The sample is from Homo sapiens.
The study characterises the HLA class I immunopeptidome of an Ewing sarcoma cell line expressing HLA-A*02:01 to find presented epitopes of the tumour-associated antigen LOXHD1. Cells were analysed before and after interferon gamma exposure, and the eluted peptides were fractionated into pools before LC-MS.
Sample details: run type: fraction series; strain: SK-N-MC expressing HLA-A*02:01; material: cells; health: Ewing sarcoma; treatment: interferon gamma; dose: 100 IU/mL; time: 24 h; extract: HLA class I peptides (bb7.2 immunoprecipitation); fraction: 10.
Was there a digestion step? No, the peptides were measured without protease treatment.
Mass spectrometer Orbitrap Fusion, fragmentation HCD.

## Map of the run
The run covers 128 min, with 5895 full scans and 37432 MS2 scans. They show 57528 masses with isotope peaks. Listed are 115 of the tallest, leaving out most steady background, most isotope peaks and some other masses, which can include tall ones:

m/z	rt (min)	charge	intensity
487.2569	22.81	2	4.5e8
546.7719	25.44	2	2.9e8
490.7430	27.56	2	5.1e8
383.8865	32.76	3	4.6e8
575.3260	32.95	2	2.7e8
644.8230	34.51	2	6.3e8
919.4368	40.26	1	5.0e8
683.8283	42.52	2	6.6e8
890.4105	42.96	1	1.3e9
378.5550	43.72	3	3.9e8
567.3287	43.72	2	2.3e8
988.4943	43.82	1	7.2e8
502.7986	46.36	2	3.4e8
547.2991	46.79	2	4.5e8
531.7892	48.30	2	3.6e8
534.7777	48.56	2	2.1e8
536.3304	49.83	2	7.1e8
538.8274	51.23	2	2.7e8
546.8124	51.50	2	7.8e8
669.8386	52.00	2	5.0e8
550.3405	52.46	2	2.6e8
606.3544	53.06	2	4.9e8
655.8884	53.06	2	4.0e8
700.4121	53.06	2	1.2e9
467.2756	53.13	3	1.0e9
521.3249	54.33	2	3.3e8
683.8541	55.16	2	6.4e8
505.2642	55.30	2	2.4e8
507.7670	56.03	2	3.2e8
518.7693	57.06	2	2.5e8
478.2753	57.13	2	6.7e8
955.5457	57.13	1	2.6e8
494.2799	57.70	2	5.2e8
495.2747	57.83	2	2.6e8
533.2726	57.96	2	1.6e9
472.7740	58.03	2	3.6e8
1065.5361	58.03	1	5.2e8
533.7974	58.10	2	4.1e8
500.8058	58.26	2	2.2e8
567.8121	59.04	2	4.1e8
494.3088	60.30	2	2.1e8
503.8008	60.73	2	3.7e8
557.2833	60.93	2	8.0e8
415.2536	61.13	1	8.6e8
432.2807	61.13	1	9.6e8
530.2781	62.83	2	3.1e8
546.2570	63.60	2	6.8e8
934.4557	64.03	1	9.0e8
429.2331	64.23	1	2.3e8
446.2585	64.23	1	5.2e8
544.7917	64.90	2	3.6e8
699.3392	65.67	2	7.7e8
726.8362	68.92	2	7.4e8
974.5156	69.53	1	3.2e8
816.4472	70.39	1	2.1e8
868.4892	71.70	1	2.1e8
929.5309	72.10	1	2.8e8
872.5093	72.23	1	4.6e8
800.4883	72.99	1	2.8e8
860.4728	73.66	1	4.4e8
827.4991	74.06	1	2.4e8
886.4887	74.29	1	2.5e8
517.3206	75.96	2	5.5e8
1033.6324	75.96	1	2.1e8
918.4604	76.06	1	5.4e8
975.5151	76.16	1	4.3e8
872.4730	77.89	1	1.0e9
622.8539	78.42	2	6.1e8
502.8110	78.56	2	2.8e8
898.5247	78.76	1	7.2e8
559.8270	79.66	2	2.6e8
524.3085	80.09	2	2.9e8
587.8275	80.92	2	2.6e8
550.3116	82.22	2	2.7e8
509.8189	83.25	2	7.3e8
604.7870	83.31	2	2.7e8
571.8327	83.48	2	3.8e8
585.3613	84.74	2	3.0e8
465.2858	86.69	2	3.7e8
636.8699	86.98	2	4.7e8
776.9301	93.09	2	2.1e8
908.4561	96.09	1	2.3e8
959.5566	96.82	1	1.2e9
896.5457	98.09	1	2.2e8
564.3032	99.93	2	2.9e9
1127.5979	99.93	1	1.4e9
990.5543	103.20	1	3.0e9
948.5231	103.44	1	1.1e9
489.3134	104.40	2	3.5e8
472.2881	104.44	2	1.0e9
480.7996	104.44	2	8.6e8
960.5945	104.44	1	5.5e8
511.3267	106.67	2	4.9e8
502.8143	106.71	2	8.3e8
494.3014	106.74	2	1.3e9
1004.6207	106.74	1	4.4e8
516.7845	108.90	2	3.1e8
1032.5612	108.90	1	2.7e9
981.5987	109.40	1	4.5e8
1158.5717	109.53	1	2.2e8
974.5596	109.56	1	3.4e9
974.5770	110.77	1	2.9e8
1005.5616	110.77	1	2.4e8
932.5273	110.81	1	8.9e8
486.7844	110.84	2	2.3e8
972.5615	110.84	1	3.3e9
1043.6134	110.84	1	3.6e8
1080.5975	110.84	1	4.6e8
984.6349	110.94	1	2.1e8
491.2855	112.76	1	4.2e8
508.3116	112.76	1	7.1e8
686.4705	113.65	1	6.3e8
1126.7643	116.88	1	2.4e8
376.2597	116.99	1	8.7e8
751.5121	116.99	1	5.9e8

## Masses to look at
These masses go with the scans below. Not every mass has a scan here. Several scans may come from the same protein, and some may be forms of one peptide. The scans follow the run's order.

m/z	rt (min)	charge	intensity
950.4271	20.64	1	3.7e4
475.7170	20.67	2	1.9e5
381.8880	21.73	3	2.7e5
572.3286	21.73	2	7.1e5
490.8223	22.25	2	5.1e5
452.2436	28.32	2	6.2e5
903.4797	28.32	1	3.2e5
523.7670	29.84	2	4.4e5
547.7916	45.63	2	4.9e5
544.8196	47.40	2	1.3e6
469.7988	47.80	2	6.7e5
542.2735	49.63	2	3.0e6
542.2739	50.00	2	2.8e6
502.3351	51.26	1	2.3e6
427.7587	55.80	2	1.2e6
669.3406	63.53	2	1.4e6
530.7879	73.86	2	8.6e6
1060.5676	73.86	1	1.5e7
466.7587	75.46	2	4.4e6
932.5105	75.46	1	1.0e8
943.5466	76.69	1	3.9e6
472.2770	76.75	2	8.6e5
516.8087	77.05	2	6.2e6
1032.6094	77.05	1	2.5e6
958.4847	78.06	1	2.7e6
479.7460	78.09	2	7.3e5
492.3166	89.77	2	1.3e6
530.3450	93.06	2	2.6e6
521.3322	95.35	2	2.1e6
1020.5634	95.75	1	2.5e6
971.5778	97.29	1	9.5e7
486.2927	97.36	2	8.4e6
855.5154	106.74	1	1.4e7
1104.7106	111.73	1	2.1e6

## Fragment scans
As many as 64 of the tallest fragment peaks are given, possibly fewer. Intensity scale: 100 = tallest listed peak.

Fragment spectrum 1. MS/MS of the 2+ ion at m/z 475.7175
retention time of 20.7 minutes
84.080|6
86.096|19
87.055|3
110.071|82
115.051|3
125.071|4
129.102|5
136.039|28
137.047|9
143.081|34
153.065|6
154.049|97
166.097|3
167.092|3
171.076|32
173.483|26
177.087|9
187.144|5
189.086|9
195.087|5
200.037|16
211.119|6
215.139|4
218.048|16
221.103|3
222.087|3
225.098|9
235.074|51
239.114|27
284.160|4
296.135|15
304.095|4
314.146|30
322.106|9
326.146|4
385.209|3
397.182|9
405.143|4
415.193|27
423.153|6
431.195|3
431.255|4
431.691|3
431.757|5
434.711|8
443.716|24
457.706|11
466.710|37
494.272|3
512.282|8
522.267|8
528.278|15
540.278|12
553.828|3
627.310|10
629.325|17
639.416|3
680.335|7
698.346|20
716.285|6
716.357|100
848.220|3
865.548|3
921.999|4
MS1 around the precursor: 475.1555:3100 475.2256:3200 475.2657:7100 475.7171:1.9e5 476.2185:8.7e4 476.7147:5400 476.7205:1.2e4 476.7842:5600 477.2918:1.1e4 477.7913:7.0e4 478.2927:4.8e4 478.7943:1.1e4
Ranking:
  SM[Oxidation]STITHSA | very high
Source protein: CCR4-NOT transcription complex subunit 1 (CNOT1, A5YKK6)
Ion assignments:
716.36	y7
110.07	immonium H
235.07	b2
466.71	precursor-18^2
171.08	b2-64
314.15	y3
239.11	TH internal
415.19	y4
443.72	precursor-64^2
698.35	y7-18
86.10	immonium L/I
629.33	y6
296.14	y3-18
528.28	y5
225.10	HS internal
189.09	ST internal
177.09	y2
397.18	y4-18
322.11	b3
211.12	TH-28 internal
423.15	b4
187.14	TI-28 internal
304.10	b3-18
405.14	b4-18
215.14	TI internal
326.15	THS internal
221.10	TH-18 internal
431.20	b8^2

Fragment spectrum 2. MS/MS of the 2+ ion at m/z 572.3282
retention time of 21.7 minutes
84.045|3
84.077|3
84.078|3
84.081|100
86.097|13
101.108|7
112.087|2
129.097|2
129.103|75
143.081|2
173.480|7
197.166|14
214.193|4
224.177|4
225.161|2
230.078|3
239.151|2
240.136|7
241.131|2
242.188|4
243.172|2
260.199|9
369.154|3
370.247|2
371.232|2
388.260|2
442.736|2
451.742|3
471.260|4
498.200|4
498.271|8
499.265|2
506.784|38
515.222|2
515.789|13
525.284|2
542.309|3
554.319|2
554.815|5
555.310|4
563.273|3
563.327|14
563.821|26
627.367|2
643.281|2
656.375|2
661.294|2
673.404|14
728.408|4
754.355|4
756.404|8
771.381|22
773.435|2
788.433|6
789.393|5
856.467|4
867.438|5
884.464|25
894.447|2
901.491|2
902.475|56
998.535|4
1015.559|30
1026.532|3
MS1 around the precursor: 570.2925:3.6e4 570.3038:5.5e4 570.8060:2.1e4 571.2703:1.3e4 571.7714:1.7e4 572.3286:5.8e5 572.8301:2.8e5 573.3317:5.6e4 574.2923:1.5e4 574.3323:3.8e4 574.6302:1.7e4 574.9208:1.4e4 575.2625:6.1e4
Ranking:
  KINDREQKL | very high
Source protein: Rho GTPase-activating protein 35 (ARHGAP35, Q9NRY4)
Ion assignments:
84.08	immonium K-17
902.48	y7
506.78	b8^2
1015.56	y8
563.82	precursor-17^2
884.46	b7
673.40	y5
563.33	precursor-18^2
86.10	immonium L/I
260.20	y2
498.27	b8-17^2
756.40	b6
101.11	a1
788.43	y6
867.44	b7-17
224.18	b2-18
471.26	b4
856.47	a7
214.19	a2
998.54	y8-17
242.19	b2
728.41	a6
451.74	y7^2
230.08	ND internal
542.31	REQK internal
84.05	immonium E-18
388.26	y3
656.38	y5-17
499.27	INDR internal
442.74	b7^2
371.23	y3-17
370.25	y3-18
225.16	b2-17
515.22	NDRE internal
112.09	immonium R-17
627.37	b5
243.17	y2-17

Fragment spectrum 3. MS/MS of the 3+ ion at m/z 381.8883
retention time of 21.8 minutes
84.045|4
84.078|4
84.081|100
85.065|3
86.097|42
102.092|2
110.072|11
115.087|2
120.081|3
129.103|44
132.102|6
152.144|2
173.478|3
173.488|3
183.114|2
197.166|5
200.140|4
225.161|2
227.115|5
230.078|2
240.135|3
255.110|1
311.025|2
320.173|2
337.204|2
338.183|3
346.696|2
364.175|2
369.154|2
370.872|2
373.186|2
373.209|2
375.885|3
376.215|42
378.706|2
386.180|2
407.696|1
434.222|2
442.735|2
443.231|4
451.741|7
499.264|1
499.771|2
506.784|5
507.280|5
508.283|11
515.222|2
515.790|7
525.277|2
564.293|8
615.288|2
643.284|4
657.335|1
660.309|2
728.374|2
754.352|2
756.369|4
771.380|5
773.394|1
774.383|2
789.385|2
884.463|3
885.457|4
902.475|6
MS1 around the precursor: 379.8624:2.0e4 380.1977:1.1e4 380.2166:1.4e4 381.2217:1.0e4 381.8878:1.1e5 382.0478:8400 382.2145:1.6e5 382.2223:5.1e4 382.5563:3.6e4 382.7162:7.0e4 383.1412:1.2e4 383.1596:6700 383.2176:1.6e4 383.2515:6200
Same neutral mass as scan 2, at another charge and at about the same time. Recurring here: that scan's b7, b7^2, b8^2, y7 and y7^2.
Ranking:
  KINDREQKL | very high
Source protein: Rho GTPase-activating protein 35 (ARHGAP35, Q9NRY4)
Ion assignments:
84.08	immonium K-17
86.10	immonium L/I
376.22	precursor-17^3
508.28	y8^2
451.74	y7^2
132.10	y1
902.48	y7
506.78	b8^2
84.05	immonium E-18
443.23	y7-17^2
884.46	b7
375.89	precursor-18^3
515.22	NDRE internal
337.20	y5^2
378.71	b6^2
442.74	b7^2
434.22	b7-17^2
386.18	NDR internal
499.77	y8-17^2
225.16	b2-17
499.26	INDR internal

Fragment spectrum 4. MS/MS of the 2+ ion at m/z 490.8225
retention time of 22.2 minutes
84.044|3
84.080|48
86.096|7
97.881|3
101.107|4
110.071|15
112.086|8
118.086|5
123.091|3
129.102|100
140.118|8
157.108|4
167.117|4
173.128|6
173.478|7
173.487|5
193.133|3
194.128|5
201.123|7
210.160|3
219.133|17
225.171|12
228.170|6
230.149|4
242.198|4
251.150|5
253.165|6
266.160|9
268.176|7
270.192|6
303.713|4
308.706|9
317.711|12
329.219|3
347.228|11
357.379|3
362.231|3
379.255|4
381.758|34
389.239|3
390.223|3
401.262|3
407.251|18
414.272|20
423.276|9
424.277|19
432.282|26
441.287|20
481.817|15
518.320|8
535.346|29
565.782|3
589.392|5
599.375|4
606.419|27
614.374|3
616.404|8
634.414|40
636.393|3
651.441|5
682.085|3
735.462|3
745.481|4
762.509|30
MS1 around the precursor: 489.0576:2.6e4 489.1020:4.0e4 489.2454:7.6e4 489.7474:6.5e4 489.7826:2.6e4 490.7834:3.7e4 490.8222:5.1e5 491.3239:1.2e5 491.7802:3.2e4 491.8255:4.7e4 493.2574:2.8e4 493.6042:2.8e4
Ranking:
  RLHKVKTV | very high
Source protein: Trafficking protein particle complex subunit 12 (TRAPPC12, Q8WVT3)
Ion assignments:
84.08	immonium K-17
634.41	b5
381.76	b6^2
762.51	b6
535.35	b4
606.42	a5
432.28	b7^2
407.25	b3
219.13	y2
481.82	precursor-18^2
110.07	immonium H
317.71	b5^2
347.23	y3
308.71	b5-18^2
423.28	b7-18^2
266.16	HK internal
112.09	immonium R-17
616.40	b5-18
518.32	b4-17
268.18	b4^2
201.12	y2-18
86.10	immonium L/I
228.17	KV internal
253.17	b2-17
270.19	b2
118.09	y1
251.15	LH internal
379.26	a3
242.20	a2
745.48	b6-17
230.15	KT internal
101.11	immonium K
329.22	y3-18
390.22	b3-17
389.24	b3-18

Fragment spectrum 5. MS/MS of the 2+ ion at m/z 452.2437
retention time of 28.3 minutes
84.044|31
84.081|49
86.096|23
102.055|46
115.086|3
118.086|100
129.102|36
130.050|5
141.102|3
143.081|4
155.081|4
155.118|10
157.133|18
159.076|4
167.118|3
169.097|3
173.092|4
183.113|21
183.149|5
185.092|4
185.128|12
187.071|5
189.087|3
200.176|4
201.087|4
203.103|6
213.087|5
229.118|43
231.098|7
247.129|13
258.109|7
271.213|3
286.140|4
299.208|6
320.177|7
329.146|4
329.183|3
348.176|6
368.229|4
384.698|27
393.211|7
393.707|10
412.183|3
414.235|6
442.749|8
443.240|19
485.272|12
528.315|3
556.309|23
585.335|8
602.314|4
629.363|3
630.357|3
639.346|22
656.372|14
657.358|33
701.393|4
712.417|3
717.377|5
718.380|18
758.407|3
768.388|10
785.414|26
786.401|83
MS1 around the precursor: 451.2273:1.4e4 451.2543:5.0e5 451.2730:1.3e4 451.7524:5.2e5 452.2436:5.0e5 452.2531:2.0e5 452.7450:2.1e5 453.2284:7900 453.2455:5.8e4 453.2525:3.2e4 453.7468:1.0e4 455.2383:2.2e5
Ranking:
  KVADAATEV | very high
Source protein: Centrosomal protein of 170 kDa (CEP170, Q5SW79)
Ion assignments:
118.09	y1
786.40	b8
84.08	immonium K-17
102.06	immonium E
229.12	y2-18
657.36	b7
84.04	immonium E-18
384.70	b8-18^2
556.31	b6
639.35	b7-18
443.24	precursor-18^2
247.13	y2
485.27	b5
393.71	b8^2
768.39	b8-18
231.10	TE internal
258.11	ADA internal
320.18	b7-18^2
299.21	b3
203.10	TE-28 internal
348.18	y3
414.24	b4
187.07	AD internal
213.09	TE-18 internal
286.14	VAD internal
155.08	AT-18 internal
200.18	a2
159.08	AD-28 internal
173.09	AT internal
143.08	AA internal
329.15	ADAA internal
271.21	a3
528.32	a6
115.09	AA-28 internal
758.41	a8
629.36	a7
329.18	b7^2

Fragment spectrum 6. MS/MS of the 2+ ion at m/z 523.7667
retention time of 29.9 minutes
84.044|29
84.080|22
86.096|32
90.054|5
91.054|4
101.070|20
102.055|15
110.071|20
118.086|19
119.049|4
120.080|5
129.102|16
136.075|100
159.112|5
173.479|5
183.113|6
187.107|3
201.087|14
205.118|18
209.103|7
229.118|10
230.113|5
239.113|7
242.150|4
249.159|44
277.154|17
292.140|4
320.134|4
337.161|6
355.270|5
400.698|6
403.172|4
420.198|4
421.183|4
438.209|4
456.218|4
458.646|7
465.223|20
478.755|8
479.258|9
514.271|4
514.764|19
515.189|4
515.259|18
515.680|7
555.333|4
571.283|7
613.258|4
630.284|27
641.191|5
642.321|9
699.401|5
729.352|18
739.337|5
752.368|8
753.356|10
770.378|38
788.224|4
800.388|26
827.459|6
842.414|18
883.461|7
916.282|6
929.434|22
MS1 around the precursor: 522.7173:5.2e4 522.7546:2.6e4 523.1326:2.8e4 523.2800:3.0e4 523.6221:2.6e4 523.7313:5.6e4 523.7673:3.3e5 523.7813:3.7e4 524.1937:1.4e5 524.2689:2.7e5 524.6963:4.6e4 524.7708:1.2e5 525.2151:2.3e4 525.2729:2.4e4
Ranking:
  YLQAHTQSV | very high
Source protein: ETS domain-containing transcription factor ERF (ERF, P50548)
Ion assignments:
136.08	immonium Y
249.16	a2
770.38	y7
86.10	immonium L/I
84.04	immonium Q-17
110.07	immonium H
465.22	b8^2
101.07	immonium Q
514.76	precursor-18^2
118.09	y1
205.12	y2
842.41	b7
277.15	b2
753.36	y7-17
642.32	y6
752.37	y7-18
571.28	y5
209.10	AH internal
883.46	y8
239.11	HT internal
337.16	QAH internal
230.11	TQ internal
456.22	b8-18^2
438.21	QAHT internal
242.15	LQ internal
187.11	y2-18

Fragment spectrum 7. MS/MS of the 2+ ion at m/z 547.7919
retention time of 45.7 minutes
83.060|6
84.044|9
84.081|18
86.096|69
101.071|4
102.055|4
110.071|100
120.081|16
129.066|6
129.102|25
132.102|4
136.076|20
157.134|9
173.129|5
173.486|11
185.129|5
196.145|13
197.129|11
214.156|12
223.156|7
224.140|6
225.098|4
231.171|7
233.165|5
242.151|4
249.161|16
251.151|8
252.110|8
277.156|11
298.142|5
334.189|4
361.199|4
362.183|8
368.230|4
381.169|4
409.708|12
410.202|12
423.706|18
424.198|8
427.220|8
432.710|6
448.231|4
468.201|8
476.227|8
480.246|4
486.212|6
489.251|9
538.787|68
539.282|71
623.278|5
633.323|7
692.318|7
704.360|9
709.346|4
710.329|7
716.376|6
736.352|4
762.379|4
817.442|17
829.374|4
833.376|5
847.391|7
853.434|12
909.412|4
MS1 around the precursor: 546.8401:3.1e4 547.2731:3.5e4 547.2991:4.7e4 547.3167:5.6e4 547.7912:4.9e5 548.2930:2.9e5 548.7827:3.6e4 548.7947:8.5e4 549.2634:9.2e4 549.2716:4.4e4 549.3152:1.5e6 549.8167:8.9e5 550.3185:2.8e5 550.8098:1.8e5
Ranking:
  QIHNFSHLV | very high
Source protein: Large subunit GTPase 1 homolog (LSG1, Q9H089)
Ion assignments:
110.07	immonium H
539.28	precursor-17^2
86.10	immonium L/I
538.79	precursor-18^2
423.71	b7-18^2
120.08	immonium F
214.16	a2
853.43	y7
84.04	immonium Q-17
489.25	b8^2
476.23	b4-17
251.15	IH internal
362.18	b3-17
252.11	HN internal
427.22	y7^2
424.20	b7-17^2
223.16	IH-28 internal
231.17	y2
847.39	b7-17
710.33	b6-17
486.21	HNFS internal
224.14	b2-18
716.38	y6
432.71	b7^2
709.35	b6-18
101.07	a1
480.25	b8-18^2
242.15	b2
368.23	y3
225.10	SH internal
361.20	b3-18

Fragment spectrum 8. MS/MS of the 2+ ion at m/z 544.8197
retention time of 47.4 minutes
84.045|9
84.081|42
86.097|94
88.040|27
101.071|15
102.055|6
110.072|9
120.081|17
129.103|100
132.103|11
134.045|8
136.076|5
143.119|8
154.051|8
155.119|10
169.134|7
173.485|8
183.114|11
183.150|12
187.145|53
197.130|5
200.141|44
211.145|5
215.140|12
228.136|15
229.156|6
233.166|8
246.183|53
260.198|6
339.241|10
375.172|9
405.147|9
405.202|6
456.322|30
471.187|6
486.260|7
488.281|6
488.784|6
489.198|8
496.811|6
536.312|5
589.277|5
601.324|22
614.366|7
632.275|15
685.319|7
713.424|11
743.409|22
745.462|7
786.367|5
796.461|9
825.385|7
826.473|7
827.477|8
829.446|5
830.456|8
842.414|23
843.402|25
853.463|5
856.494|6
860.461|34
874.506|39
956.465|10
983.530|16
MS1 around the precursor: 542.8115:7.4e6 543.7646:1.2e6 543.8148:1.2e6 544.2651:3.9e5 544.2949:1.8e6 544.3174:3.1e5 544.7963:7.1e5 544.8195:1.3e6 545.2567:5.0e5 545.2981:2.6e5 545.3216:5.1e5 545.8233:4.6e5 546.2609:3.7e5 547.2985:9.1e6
Ranking:
  TLEERISKL | high
  TIEDLRTKI | very low
Source protein: Zinc finger protein 40 (HIVEP1, P15822)
Ion assignments (first sequence):
86.10	immonium L/I
187.15	a2
84.08	immonium K-17
874.51	y7
215.14	b2
132.10	y1
84.05	immonium E-18
745.46	y6
856.49	y7-18
102.06	immonium E
260.20	y2
197.13	b2-18
829.45	b7
536.31	precursor-17^2
Probable second peptide in the scan: NLM[Oxidation]EQPIKV, 2+, precursor 544.30. Ions: b2 228.14, y2 246.18, b3 375.17, y4 456.32, b5 632.28, y6 713.42, b7 842.41, y7 860.46

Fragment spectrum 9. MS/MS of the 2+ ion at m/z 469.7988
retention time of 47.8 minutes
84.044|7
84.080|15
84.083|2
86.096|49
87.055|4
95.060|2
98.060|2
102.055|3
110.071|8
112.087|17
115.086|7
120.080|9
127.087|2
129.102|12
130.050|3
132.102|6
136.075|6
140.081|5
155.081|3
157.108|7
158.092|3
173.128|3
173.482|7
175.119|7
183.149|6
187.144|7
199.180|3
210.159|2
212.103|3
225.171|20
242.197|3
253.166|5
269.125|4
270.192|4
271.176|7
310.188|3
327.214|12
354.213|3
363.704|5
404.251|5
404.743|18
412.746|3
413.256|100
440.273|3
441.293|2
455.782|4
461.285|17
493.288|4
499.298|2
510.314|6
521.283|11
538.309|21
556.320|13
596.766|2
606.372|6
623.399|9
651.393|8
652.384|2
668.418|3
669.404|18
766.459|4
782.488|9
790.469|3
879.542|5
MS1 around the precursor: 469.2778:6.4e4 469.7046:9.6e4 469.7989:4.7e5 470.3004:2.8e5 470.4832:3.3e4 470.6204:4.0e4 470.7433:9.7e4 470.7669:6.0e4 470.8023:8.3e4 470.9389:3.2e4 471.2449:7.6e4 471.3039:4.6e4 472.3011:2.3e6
Ranking: none found

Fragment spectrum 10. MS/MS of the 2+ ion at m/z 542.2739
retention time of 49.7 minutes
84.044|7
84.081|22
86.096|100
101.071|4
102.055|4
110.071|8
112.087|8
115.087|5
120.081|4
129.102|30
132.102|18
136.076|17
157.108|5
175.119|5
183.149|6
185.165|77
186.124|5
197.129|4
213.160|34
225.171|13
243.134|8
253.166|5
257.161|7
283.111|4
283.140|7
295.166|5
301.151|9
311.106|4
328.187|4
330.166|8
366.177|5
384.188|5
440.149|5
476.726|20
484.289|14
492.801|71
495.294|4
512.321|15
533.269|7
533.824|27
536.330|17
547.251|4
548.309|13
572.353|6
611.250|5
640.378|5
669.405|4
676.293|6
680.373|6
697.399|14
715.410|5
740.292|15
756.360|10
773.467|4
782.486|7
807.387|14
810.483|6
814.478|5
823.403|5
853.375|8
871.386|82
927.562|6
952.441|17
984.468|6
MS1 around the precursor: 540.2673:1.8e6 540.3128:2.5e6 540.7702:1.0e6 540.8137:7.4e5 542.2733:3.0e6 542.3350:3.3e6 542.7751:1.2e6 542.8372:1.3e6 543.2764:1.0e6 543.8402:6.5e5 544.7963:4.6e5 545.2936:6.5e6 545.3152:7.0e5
Ranking:
  VIDGKM[Oxidation]YEL | very high
Source protein: Rho GTPase-activating protein 35 (ARHGAP35, Q9NRY4)
Ion assignments:
86.10	immonium L/I
871.39	y7
185.17	a2
213.16	b2
84.08	immonium K-17
476.73	b8^2
132.10	y1
952.44	b8
136.08	immonium Y
807.39	y7-64
756.36	y6
301.15	DGK internal
243.13	y2-18
853.38	y7-18
533.27	precursor-18^2
84.04	immonium E-18
984.47	y8
823.40	b7
186.12	GK internal
440.15	M[Oxidation]YE internal
328.19	b3
495.29	b5-18
311.11	M[Oxidation]Y internal
102.06	immonium E
283.11	M[Oxidation]Y-28 internal
Probable second peptide in the scan: RLLEQGIRV, 2+, precursor 542.34. Ions: b4 512.32, y5 572.35, b5 640.38, b6 697.40, b7 810.48, y7 814.48, y8 927.56

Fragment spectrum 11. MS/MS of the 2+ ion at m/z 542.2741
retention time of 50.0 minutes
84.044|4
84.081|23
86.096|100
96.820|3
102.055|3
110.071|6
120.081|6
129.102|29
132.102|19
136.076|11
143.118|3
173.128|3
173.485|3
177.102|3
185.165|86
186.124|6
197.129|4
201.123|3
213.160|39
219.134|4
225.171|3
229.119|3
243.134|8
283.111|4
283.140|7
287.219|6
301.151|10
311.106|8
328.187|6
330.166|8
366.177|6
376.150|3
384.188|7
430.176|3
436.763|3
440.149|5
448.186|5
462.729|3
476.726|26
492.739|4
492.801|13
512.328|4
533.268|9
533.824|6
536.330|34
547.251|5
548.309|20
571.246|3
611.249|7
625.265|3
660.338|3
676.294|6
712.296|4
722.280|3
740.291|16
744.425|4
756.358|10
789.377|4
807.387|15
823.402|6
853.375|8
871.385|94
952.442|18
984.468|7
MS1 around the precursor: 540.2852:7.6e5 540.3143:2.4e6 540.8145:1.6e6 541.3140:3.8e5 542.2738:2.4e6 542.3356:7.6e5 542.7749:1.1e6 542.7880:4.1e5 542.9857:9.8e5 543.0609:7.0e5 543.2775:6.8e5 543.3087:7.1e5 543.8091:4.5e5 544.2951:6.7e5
Same precursor as scan 10 and at about the same time. Shared peaks include that scan's b3, b7, b8, b8^2, y1, y6, y7 and y8.
Ranking:
  VIDGKM[Oxidation]YEL | very high
Source protein: Rho GTPase-activating protein 35 (ARHGAP35, Q9NRY4)
Ion assignments:
86.10	immonium L/I
871.39	y7
185.17	a2
213.16	b2
476.73	b8^2
84.08	immonium K-17
132.10	y1
952.44	b8
807.39	y7-64
136.08	immonium Y
756.36	y6
301.15	DGK internal
533.27	precursor-18^2
243.13	y2-18
311.11	M[Oxidation]Y internal
853.38	y7-18
984.47	y8
823.40	b7
328.19	b3
186.12	GK internal
440.15	M[Oxidation]YE internal
448.19	DGKM[Oxidation] internal
283.11	M[Oxidation]Y-28 internal
492.74	y8^2
84.04	immonium E-18
201.12	ID-28 internal
660.34	b6
229.12	ID internal
571.25	y4
102.06	immonium E

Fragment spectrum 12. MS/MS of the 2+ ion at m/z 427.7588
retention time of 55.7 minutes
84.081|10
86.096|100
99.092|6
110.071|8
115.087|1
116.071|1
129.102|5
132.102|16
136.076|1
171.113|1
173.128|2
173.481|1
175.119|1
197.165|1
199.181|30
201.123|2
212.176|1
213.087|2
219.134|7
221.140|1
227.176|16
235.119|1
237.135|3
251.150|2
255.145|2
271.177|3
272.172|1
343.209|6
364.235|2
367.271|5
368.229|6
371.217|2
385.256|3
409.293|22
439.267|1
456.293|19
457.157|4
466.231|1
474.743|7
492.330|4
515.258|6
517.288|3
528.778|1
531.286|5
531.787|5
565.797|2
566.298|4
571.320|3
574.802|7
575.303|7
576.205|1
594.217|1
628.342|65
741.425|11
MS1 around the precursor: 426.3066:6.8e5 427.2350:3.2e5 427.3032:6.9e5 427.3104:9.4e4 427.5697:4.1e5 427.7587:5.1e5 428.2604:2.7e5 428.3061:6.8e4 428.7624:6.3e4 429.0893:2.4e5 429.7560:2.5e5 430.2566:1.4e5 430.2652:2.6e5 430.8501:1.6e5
Ranking:
  LLGDAPRL | high
  LLLGDAPR | very low
Source protein: Zinc finger and BTB domain-containing protein 9 (ZBTB9, Q96C00)
Ion assignments (first sequence):
86.10	immonium L/I
628.34	y6
199.18	a2
456.29	y4
132.10	y1
227.18	b2
741.43	y7
368.23	y3-17
385.26	y3
571.32	y5
271.18	y2-17
371.22	y7^2
171.11	LG internal
439.27	y4-17

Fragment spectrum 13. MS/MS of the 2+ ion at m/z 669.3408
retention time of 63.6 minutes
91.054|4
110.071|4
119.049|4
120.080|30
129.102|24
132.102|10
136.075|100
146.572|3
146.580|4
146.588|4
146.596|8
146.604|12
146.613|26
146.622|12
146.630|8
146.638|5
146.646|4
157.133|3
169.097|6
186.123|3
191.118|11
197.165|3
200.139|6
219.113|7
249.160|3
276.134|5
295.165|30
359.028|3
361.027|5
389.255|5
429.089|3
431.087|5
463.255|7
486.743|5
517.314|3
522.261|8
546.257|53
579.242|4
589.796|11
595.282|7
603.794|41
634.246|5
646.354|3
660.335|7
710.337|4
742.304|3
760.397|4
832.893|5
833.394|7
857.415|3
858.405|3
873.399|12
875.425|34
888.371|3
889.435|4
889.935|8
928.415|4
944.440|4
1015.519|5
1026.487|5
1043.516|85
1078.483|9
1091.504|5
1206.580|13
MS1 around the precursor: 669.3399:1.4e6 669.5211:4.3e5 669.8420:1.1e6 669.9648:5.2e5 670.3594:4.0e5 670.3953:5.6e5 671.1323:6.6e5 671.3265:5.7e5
Ranking:
  KIFQENDPAYI | very high
Source protein: Protein SHQ1 homolog (SHQ1, Q6PI26)
Ion assignments:
136.08	immonium Y
1043.52	b9
603.79	b10^2
875.43	b7
295.17	y2
120.08	immonium F
1206.58	b10
132.10	y1
1078.48	y9-18
522.26	b9^2
463.26	y4
660.34	precursor-18^2
595.28	b10-17^2
169.10	PA internal
1015.52	a9
1026.49	b9-17
276.13	FQ internal
389.26	b3
486.74	b8^2
760.40	b6
517.31	b4
858.41	b7-17
646.35	b5
857.42	b7-18

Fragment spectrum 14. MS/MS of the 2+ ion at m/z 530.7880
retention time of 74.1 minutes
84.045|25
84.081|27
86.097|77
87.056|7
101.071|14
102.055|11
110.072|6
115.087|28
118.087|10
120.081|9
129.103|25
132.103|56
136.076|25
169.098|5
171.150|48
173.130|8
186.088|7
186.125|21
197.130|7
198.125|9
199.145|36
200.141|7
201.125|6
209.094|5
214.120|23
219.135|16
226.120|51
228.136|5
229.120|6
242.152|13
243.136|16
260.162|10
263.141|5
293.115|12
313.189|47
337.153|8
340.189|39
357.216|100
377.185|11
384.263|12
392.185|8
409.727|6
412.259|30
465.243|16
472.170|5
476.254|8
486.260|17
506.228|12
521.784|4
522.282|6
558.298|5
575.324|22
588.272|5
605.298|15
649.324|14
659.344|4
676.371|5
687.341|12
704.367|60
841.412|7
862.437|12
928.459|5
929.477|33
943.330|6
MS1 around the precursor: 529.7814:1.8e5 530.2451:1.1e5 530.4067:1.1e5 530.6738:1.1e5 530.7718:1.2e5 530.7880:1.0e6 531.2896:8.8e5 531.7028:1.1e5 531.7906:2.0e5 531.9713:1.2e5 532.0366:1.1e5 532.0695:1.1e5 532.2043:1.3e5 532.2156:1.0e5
Ranking:
  VVNVYEPQL | very high
Source protein: UDP-N-acetylhexosamine pyrophosphorylase (UAP1, Q16222)
Ion assignments:
357.22	y3
86.10	immonium L/I
704.37	b6
132.10	y1
226.12	PQ internal
171.15	a2
313.19	b3
340.19	y3-17
199.15	b2
929.48	b8
412.26	b4
84.05	immonium E-18
136.08	immonium Y
214.12	VN internal
575.32	b5
186.13	VN-28 internal
486.26	y4
243.14	y2-17
649.32	y5
101.07	immonium Q
242.15	y2-18
687.34	b6-17
862.44	y7
384.26	a4
293.12	YE internal
506.23	NVYE internal
102.06	immonium E
377.19	NVY internal
260.16	y2
198.13	PQ-28 internal
392.19	VYE internal
476.25	VNVY internal
87.06	immonium N
522.28	precursor-17^2
676.37	a6
558.30	b5-17
263.14	VY internal
521.78	precursor-18^2

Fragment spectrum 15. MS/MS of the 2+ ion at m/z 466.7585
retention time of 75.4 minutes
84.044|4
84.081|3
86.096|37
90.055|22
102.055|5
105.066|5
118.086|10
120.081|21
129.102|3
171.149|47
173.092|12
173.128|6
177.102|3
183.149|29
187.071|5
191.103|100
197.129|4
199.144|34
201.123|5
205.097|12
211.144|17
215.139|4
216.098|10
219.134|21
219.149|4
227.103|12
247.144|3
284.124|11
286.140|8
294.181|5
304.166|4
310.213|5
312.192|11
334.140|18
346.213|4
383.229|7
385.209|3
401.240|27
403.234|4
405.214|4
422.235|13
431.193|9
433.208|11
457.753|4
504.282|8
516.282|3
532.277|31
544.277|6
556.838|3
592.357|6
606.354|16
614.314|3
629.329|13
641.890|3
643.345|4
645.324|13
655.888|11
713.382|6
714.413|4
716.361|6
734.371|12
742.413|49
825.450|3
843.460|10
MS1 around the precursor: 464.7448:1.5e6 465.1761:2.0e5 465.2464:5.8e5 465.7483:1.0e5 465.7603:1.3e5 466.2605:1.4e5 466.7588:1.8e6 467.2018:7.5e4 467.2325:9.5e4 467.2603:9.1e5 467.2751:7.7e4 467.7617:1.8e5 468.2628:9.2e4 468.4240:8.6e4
Ranking:
  VVFGEPITA | very high
Source protein: Dihydropyrimidinase-related protein 3 (DPYSL3, Q14195) (or a close relative)
Ion assignments:
191.10	y2
742.41	b7
171.15	a2
86.10	immonium L/I
199.14	b2
532.28	b5
183.15	PI-28 internal
401.24	y4
90.06	y1
120.08	immonium F
334.14	FGE internal
211.14	PI internal
629.33	b6
734.37	y7
173.09	y2-18
205.10	FG internal
227.10	EP internal
433.21	VFGE internal
312.19	PIT internal
284.12	GEP internal
843.46	b8
431.19	FGEP internal
504.28	a5
383.23	y4-18
716.36	y7-18
102.06	immonium E
294.18	PIT-18 internal
187.07	GE internal
346.21	b3
84.04	immonium E-18
403.23	b4
215.14	IT internal
197.13	IT-18 internal
457.75	precursor-18^2
304.17	VFG internal
219.15	VF-28 internal
825.45	b8-18
177.10	FG-28 internal
247.14	VF internal

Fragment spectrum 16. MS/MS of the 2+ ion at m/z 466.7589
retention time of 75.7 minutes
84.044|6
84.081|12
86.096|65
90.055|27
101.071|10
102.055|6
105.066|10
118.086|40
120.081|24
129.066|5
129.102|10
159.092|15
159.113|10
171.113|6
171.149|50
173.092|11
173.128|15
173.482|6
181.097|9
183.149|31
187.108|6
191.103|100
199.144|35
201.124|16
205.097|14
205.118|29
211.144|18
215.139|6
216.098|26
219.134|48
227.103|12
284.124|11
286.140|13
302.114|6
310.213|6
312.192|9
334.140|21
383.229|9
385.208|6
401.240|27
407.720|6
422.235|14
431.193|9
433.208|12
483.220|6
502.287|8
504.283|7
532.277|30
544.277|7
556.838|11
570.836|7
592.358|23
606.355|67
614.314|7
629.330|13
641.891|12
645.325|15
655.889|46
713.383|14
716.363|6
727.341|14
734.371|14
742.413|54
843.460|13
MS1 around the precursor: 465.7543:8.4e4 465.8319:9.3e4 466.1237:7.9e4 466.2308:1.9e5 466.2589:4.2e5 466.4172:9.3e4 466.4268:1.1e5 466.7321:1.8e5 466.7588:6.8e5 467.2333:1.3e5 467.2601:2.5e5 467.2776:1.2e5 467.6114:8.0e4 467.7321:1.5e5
Same precursor as scan 15 and at about the same time. The peaks in common include that scan's b5, b6, b7, b8, y1, y2, y4 and y7.
Ranking:
  VVFGEPITA | very high
Source protein: Dihydropyrimidinase-related protein 3 (DPYSL3, Q14195) (or a close relative)
Ion assignments:
191.10	y2
86.10	immonium L/I
742.41	b7
171.15	a2
199.14	b2
532.28	b5
90.06	y1
401.24	y4
120.08	immonium F
334.14	FGE internal
734.37	y7
629.33	b6
843.46	b8
433.21	VFGE internal
173.09	y2-18
284.12	GEP internal
312.19	PIT internal
383.23	y4-18
431.19	FGEP internal
504.28	a5
84.04	immonium E-18
102.06	immonium E
716.36	y7-18

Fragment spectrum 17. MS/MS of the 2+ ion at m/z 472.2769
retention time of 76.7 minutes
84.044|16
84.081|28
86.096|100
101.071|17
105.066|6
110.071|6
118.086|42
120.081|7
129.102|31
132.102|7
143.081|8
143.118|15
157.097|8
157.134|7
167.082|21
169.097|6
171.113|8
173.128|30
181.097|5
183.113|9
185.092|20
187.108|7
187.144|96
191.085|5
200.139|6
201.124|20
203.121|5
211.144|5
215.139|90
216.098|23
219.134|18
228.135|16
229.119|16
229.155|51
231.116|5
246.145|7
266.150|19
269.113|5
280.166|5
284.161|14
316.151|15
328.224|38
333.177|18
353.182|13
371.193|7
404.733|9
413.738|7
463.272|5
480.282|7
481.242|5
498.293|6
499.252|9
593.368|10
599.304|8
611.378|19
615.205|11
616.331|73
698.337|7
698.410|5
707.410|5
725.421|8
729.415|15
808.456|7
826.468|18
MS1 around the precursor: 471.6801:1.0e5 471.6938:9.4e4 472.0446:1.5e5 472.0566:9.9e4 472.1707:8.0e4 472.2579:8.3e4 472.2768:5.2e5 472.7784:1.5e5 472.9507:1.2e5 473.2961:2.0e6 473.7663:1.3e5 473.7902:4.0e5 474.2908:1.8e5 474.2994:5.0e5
Ranking:
  TLIPSVSQV | very high
Source protein: Zinc finger protein 40 (HIVEP1, P15822)
Ion assignments:
86.10	immonium L/I
187.14	a2
215.14	b2
616.33	y6
118.09	y1
328.22	b3
216.10	SQ internal
167.08	PS-18 internal
185.09	PS internal
266.15	PSV-18 internal
611.38	b6
826.47	b8
333.18	y3
101.07	immonium Q
229.12	y2-17
84.04	immonium Q-17
228.14	y2-18
316.15	y3-17
729.42	y7
284.16	PSV internal
593.37	b6-18
499.25	PSVSQ internal
599.30	y6-17
157.10	PS-28 internal
246.15	y2
371.19	PSVS internal
187.11	SV internal
808.46	b8-18
169.10	SV-18 internal
211.14	IP internal
463.27	precursor-18^2
698.41	b7

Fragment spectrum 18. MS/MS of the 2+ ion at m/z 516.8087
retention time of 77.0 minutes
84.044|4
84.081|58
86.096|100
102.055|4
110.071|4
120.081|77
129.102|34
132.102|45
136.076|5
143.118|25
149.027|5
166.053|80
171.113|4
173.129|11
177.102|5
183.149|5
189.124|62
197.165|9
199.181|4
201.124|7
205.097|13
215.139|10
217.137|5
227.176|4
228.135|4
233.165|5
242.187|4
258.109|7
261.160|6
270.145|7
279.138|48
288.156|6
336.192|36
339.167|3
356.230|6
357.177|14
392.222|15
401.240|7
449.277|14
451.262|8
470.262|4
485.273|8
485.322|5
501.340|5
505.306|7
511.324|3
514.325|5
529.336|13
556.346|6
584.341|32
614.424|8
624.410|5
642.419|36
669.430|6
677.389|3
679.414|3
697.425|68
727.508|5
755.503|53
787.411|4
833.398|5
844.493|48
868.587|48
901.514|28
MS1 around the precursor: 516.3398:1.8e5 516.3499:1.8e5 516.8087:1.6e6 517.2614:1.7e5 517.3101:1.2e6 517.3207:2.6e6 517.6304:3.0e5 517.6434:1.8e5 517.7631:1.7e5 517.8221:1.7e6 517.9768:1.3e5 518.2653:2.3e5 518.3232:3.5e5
Ranking:
  KVQEVIFGL | very high
Source protein: CCR4-NOT transcription complex subunit 1 (CNOT1, A5YKK6)
Ion assignments:
86.10	immonium L/I
120.08	immonium F
697.43	b6
189.12	y2
84.08	immonium K-17
844.49	b7
132.10	y1
336.19	y3
584.34	b5
901.51	b8
357.18	VQE internal
449.28	y4
205.10	FG internal
451.26	b8^2
485.27	b4
258.11	QE internal
356.23	b3
556.35	a5
669.43	a6
261.16	IF internal
177.10	FG-28 internal
233.17	IF-28 internal
171.11	y2-18
102.06	immonium E
470.26	QEVI internal
84.04	immonium E-18
228.14	VQ internal
339.17	VQE-18 internal
677.39	y6
679.41	b6-18
Probable second peptide in the scan: KLSSLIILM[Oxidation], 2+, precursor 517.32. Ions: y1 166.05, b2 242.19, y2 279.14, y3 392.22, y4 505.31, b5 529.34, b6 642.42, b7 755.50, b8 868.59

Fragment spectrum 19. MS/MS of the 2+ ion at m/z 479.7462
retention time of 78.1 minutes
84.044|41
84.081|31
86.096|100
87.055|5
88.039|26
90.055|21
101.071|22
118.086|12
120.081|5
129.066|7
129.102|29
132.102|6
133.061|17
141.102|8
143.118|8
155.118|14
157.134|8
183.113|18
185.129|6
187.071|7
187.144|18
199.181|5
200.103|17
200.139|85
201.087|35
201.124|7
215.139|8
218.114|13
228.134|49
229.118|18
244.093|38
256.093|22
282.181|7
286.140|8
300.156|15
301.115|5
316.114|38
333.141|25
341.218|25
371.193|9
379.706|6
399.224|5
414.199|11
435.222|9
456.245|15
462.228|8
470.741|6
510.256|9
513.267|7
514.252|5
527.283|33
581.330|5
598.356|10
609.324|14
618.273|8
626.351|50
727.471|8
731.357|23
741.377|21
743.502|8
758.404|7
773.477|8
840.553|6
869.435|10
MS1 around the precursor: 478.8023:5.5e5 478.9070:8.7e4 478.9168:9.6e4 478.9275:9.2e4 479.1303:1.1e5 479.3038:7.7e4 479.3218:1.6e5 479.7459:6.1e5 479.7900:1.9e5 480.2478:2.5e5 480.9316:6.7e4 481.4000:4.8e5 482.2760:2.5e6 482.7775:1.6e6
Ranking:
  NLLDAVDQA | very high
Source protein: Protein-tyrosine kinase 2-beta (PTK2B, Q14289)
Ion assignments:
86.10	immonium L/I
200.14	a2
626.35	b6
228.13	b2
84.04	immonium Q-17
316.11	y3-17
244.09	DQ internal
201.09	y2-17
527.28	b5
88.04	immonium D
333.14	y3
341.22	b3
731.36	y7
101.07	immonium Q
90.06	y1
741.38	b7
229.12	LD internal
200.10	y2-18
300.16	LDA internal
456.25	b4
609.32	b6-17
218.11	y2
414.20	y4-18
869.44	b8
598.36	a6
510.26	b5-17
286.14	DAV internal
618.27	y6
187.07	DA internal
201.12	LD-28 internal
470.74	precursor-18^2
399.22	LDAV internal
87.06	a1

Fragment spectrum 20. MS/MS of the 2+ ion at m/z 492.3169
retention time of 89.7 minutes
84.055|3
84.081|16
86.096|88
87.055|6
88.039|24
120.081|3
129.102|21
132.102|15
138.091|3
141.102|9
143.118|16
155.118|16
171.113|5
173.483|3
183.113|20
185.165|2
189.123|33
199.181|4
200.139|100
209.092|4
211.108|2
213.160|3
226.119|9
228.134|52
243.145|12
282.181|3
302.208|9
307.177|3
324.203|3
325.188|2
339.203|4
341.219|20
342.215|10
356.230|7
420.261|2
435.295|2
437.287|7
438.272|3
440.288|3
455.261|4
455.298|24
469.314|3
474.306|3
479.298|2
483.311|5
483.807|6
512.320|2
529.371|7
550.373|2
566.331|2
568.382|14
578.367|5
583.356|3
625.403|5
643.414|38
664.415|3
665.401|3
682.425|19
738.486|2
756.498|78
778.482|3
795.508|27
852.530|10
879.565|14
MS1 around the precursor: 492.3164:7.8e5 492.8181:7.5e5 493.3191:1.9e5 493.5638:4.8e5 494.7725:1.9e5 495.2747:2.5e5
Ranking:
  NLLNKVLGI | very high
Source protein: CCR4-NOT transcription complex subunit 1 (CNOT1, A5YKK6)
Ion assignments:
200.14	a2
86.10	immonium L/I
756.50	y7
228.13	b2
643.41	y6
189.12	y2
795.51	b7
455.30	LNKV internal
341.22	b3
682.43	b6
84.08	immonium K-17
132.10	y1
243.15	NK internal
852.53	b8
342.22	NKV internal
302.21	y3
356.23	LNK internal
529.37	y5
483.81	precursor-17^2
87.06	a1
171.11	y2-18
483.31	precursor-18^2
455.26	b4
469.31	LLNK internal
213.16	VL internal
665.40	b6-17
664.42	b6-18
583.36	b5
778.48	b7-17
211.11	b2-17
435.30	y8^2
185.17	VL-28 internal
566.33	b5-17

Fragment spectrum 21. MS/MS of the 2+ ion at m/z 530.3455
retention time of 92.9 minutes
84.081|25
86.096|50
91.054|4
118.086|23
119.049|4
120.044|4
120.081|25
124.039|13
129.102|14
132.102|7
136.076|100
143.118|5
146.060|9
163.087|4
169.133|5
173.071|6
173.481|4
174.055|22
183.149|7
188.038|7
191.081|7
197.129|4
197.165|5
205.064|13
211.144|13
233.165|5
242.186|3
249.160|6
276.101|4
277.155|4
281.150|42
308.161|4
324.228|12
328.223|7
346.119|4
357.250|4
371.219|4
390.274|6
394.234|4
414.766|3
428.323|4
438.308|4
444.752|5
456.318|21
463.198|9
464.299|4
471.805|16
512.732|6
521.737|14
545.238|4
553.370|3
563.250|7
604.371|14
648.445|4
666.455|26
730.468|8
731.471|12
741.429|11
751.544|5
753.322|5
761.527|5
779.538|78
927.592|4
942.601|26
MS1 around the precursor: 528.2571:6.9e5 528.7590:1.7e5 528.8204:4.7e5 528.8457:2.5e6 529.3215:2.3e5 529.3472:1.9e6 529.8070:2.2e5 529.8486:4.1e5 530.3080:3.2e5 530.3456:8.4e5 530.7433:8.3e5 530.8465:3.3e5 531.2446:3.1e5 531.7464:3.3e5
Ranking:
  KLTIPILYV | very high
Source protein: Glycogen synthase kinase-3 alpha (GSK3A, P49840)
Ion assignments:
136.08	immonium Y
779.54	b7
86.10	immonium L/I
281.15	y2
666.46	b6
942.60	b8
84.08	immonium K-17
118.09	y1
456.32	b4
471.81	b8^2
604.37	y5
211.14	IP internal
324.23	IPI internal
183.15	IP-28 internal
328.22	LTI internal
249.16	LY-28 internal
390.27	b7^2
761.53	b7-18
751.54	a7
648.45	b6-18
394.23	y3
428.32	a4
277.16	LY internal
438.31	b4-18
553.37	b5
242.19	b2

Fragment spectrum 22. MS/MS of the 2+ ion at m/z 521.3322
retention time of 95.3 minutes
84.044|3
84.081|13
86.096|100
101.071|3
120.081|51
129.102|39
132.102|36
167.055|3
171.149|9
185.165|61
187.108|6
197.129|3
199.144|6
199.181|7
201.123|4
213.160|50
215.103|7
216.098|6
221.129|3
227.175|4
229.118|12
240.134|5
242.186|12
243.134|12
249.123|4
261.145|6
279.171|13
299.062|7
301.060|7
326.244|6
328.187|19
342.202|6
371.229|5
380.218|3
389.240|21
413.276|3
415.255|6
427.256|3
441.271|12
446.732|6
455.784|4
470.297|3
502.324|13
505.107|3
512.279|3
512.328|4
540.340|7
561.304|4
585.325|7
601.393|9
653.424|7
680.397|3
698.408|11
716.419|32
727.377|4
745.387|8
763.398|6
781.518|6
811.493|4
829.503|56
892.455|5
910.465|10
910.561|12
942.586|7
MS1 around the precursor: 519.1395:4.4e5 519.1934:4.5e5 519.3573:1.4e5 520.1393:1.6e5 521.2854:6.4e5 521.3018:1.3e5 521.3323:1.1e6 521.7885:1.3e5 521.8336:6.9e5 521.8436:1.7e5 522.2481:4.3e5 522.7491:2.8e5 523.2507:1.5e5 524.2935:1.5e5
Ranking:
  VLIDVLKEL | very high
Source protein: CCR4-NOT transcription complex subunit 1 (CNOT1, A5YKK6)
Ion assignments:
86.10	immonium L/I
185.17	a2
829.50	y7
213.16	b2
132.10	y1
716.42	y6
389.24	y3
328.19	IDV internal
502.32	y4
84.08	immonium K-17
910.56	b8
229.12	ID internal
242.19	LK internal
441.27	b4
243.13	y2-18
698.41	y6-18
601.39	y5
215.10	DV internal
540.34	b5
942.59	y8
653.42	b6
199.18	LI-28 internal
326.24	b3
187.11	DV-28 internal
415.26	y7^2
261.15	y2
781.52	b7
342.20	LID internal
371.23	y3-18
201.12	ID-28 internal
512.33	precursor-18^2
811.49	y7-18
227.18	LI internal
455.78	b8^2
470.30	VLKE internal
413.28	a4
84.04	immonium E-18

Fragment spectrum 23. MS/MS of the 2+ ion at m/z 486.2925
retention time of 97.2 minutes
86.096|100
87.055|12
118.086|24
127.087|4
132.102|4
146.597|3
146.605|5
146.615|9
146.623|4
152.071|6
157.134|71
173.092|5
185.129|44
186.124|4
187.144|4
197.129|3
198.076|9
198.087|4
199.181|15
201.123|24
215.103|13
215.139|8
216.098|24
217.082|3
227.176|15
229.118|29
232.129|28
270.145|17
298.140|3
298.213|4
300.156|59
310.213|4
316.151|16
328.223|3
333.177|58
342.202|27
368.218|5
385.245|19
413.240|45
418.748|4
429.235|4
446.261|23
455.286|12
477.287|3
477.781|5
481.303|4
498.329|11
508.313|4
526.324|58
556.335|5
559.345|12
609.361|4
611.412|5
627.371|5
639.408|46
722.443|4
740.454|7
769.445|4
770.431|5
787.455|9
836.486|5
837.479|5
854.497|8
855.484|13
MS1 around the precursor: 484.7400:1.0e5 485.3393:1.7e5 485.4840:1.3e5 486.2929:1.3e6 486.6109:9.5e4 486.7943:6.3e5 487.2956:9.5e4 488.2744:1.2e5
Ranking:
  ALDILITNV | very high
Source protein: TATA box-binding protein-like 1 (TBPL1, P62380)
Ion assignments:
86.10	immonium L/I
157.13	a2
300.16	b3
333.18	y3
526.32	b5
639.41	b6
413.24	b4
185.13	b2
229.12	LD internal
232.13	y2
342.20	LDI internal
201.12	LD-28 internal
216.10	TN internal
118.09	y1
446.26	y4
385.25	a4
316.15	y3-17
227.18	IL internal
199.18	IL-28 internal
215.10	y2-17
559.35	y5
455.29	LDIL internal
87.06	immonium N
498.33	a5
787.46	y7
215.14	IT internal
854.50	b8
740.45	b7
836.49	b8-18
837.48	b8-17
770.43	y7-17
611.41	a6
477.78	precursor-17^2
198.09	TN-18 internal
508.31	b5-18
722.44	b7-18
187.14	IT-28 internal
310.21	LIT-18 internal
429.24	y4-17
769.45	y7-18
328.22	LIT internal
197.13	IT-18 internal
477.29	precursor-18^2

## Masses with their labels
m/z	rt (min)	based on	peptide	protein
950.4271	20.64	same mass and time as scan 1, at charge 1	SM[Oxidation]STITHSA	CNOT1
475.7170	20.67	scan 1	SM[Oxidation]STITHSA	CNOT1
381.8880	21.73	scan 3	KINDREQKL	ARHGAP35
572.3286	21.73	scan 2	KINDREQKL	ARHGAP35
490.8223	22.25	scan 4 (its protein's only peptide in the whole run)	RLHKVKTV	TRAPPC12 (rests on one peptide)
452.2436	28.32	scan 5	KVADAATEV	CEP170
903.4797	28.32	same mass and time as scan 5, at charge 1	KVADAATEV	CEP170
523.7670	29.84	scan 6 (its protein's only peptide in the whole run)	YLQAHTQSV	ERF (rests on one peptide)
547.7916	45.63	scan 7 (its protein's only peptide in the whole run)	QIHNFSHLV	LSG1 (rests on one peptide)
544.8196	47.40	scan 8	TLEERISKL	HIVEP1
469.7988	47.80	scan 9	unknown	-
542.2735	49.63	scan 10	VIDGKM[Oxidation]YEL	ARHGAP35
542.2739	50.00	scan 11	VIDGKM[Oxidation]YEL	ARHGAP35
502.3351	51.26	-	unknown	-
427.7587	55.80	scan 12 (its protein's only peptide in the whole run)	LLGDAPRL	ZBTB9 (rests on one peptide)
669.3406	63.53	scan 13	KIFQENDPAYI	SHQ1
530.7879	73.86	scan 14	VVNVYEPQL	UAP1
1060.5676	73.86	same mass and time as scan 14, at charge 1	VVNVYEPQL	UAP1
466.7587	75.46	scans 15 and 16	VVFGEPITA	DPYSL3 (or a close relative)
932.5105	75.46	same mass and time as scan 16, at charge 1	VVFGEPITA	DPYSL3 (or a close relative)
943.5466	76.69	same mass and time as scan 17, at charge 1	TLIPSVSQV	HIVEP1
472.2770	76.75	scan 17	TLIPSVSQV	HIVEP1
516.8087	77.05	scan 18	KVQEVIFGL	CNOT1
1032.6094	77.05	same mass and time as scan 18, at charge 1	KVQEVIFGL	CNOT1
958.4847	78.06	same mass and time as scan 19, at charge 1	NLLDAVDQA	PTK2B
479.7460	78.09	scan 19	NLLDAVDQA	PTK2B
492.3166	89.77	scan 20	NLLNKVLGI	CNOT1
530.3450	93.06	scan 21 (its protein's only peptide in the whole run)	KLTIPILYV	GSK3A (rests on one peptide)
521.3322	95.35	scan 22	VLIDVLKEL	CNOT1
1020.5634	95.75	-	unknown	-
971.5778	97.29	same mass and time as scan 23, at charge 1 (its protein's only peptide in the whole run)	ALDILITNV	TBPL1 (rests on one peptide)
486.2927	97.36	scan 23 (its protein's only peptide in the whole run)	ALDILITNV	TBPL1 (rests on one peptide)
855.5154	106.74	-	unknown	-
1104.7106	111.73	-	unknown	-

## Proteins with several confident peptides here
- Scans 1, 18, 20 and 22: 4 peptides of CCR4-NOT transcription complex subunit 1 (CNOT1, A5YKK6). These scans cover residues 123-131, 340-348, 1961-1969 and 2238-2246 of its 2376 residues.
- Scans 2, 3, 10 and 11: 2 peptides of Rho GTPase-activating protein 35 (ARHGAP35, Q9NRY4). These scans cover residues 627-635 and 1346-1354 of its 1499 residues.
- Scans 8 and 17: 2 peptides of Zinc finger protein 40 (HIVEP1, P15822). These scans cover residues 743-751 and 2553-2561 of its 2718 residues.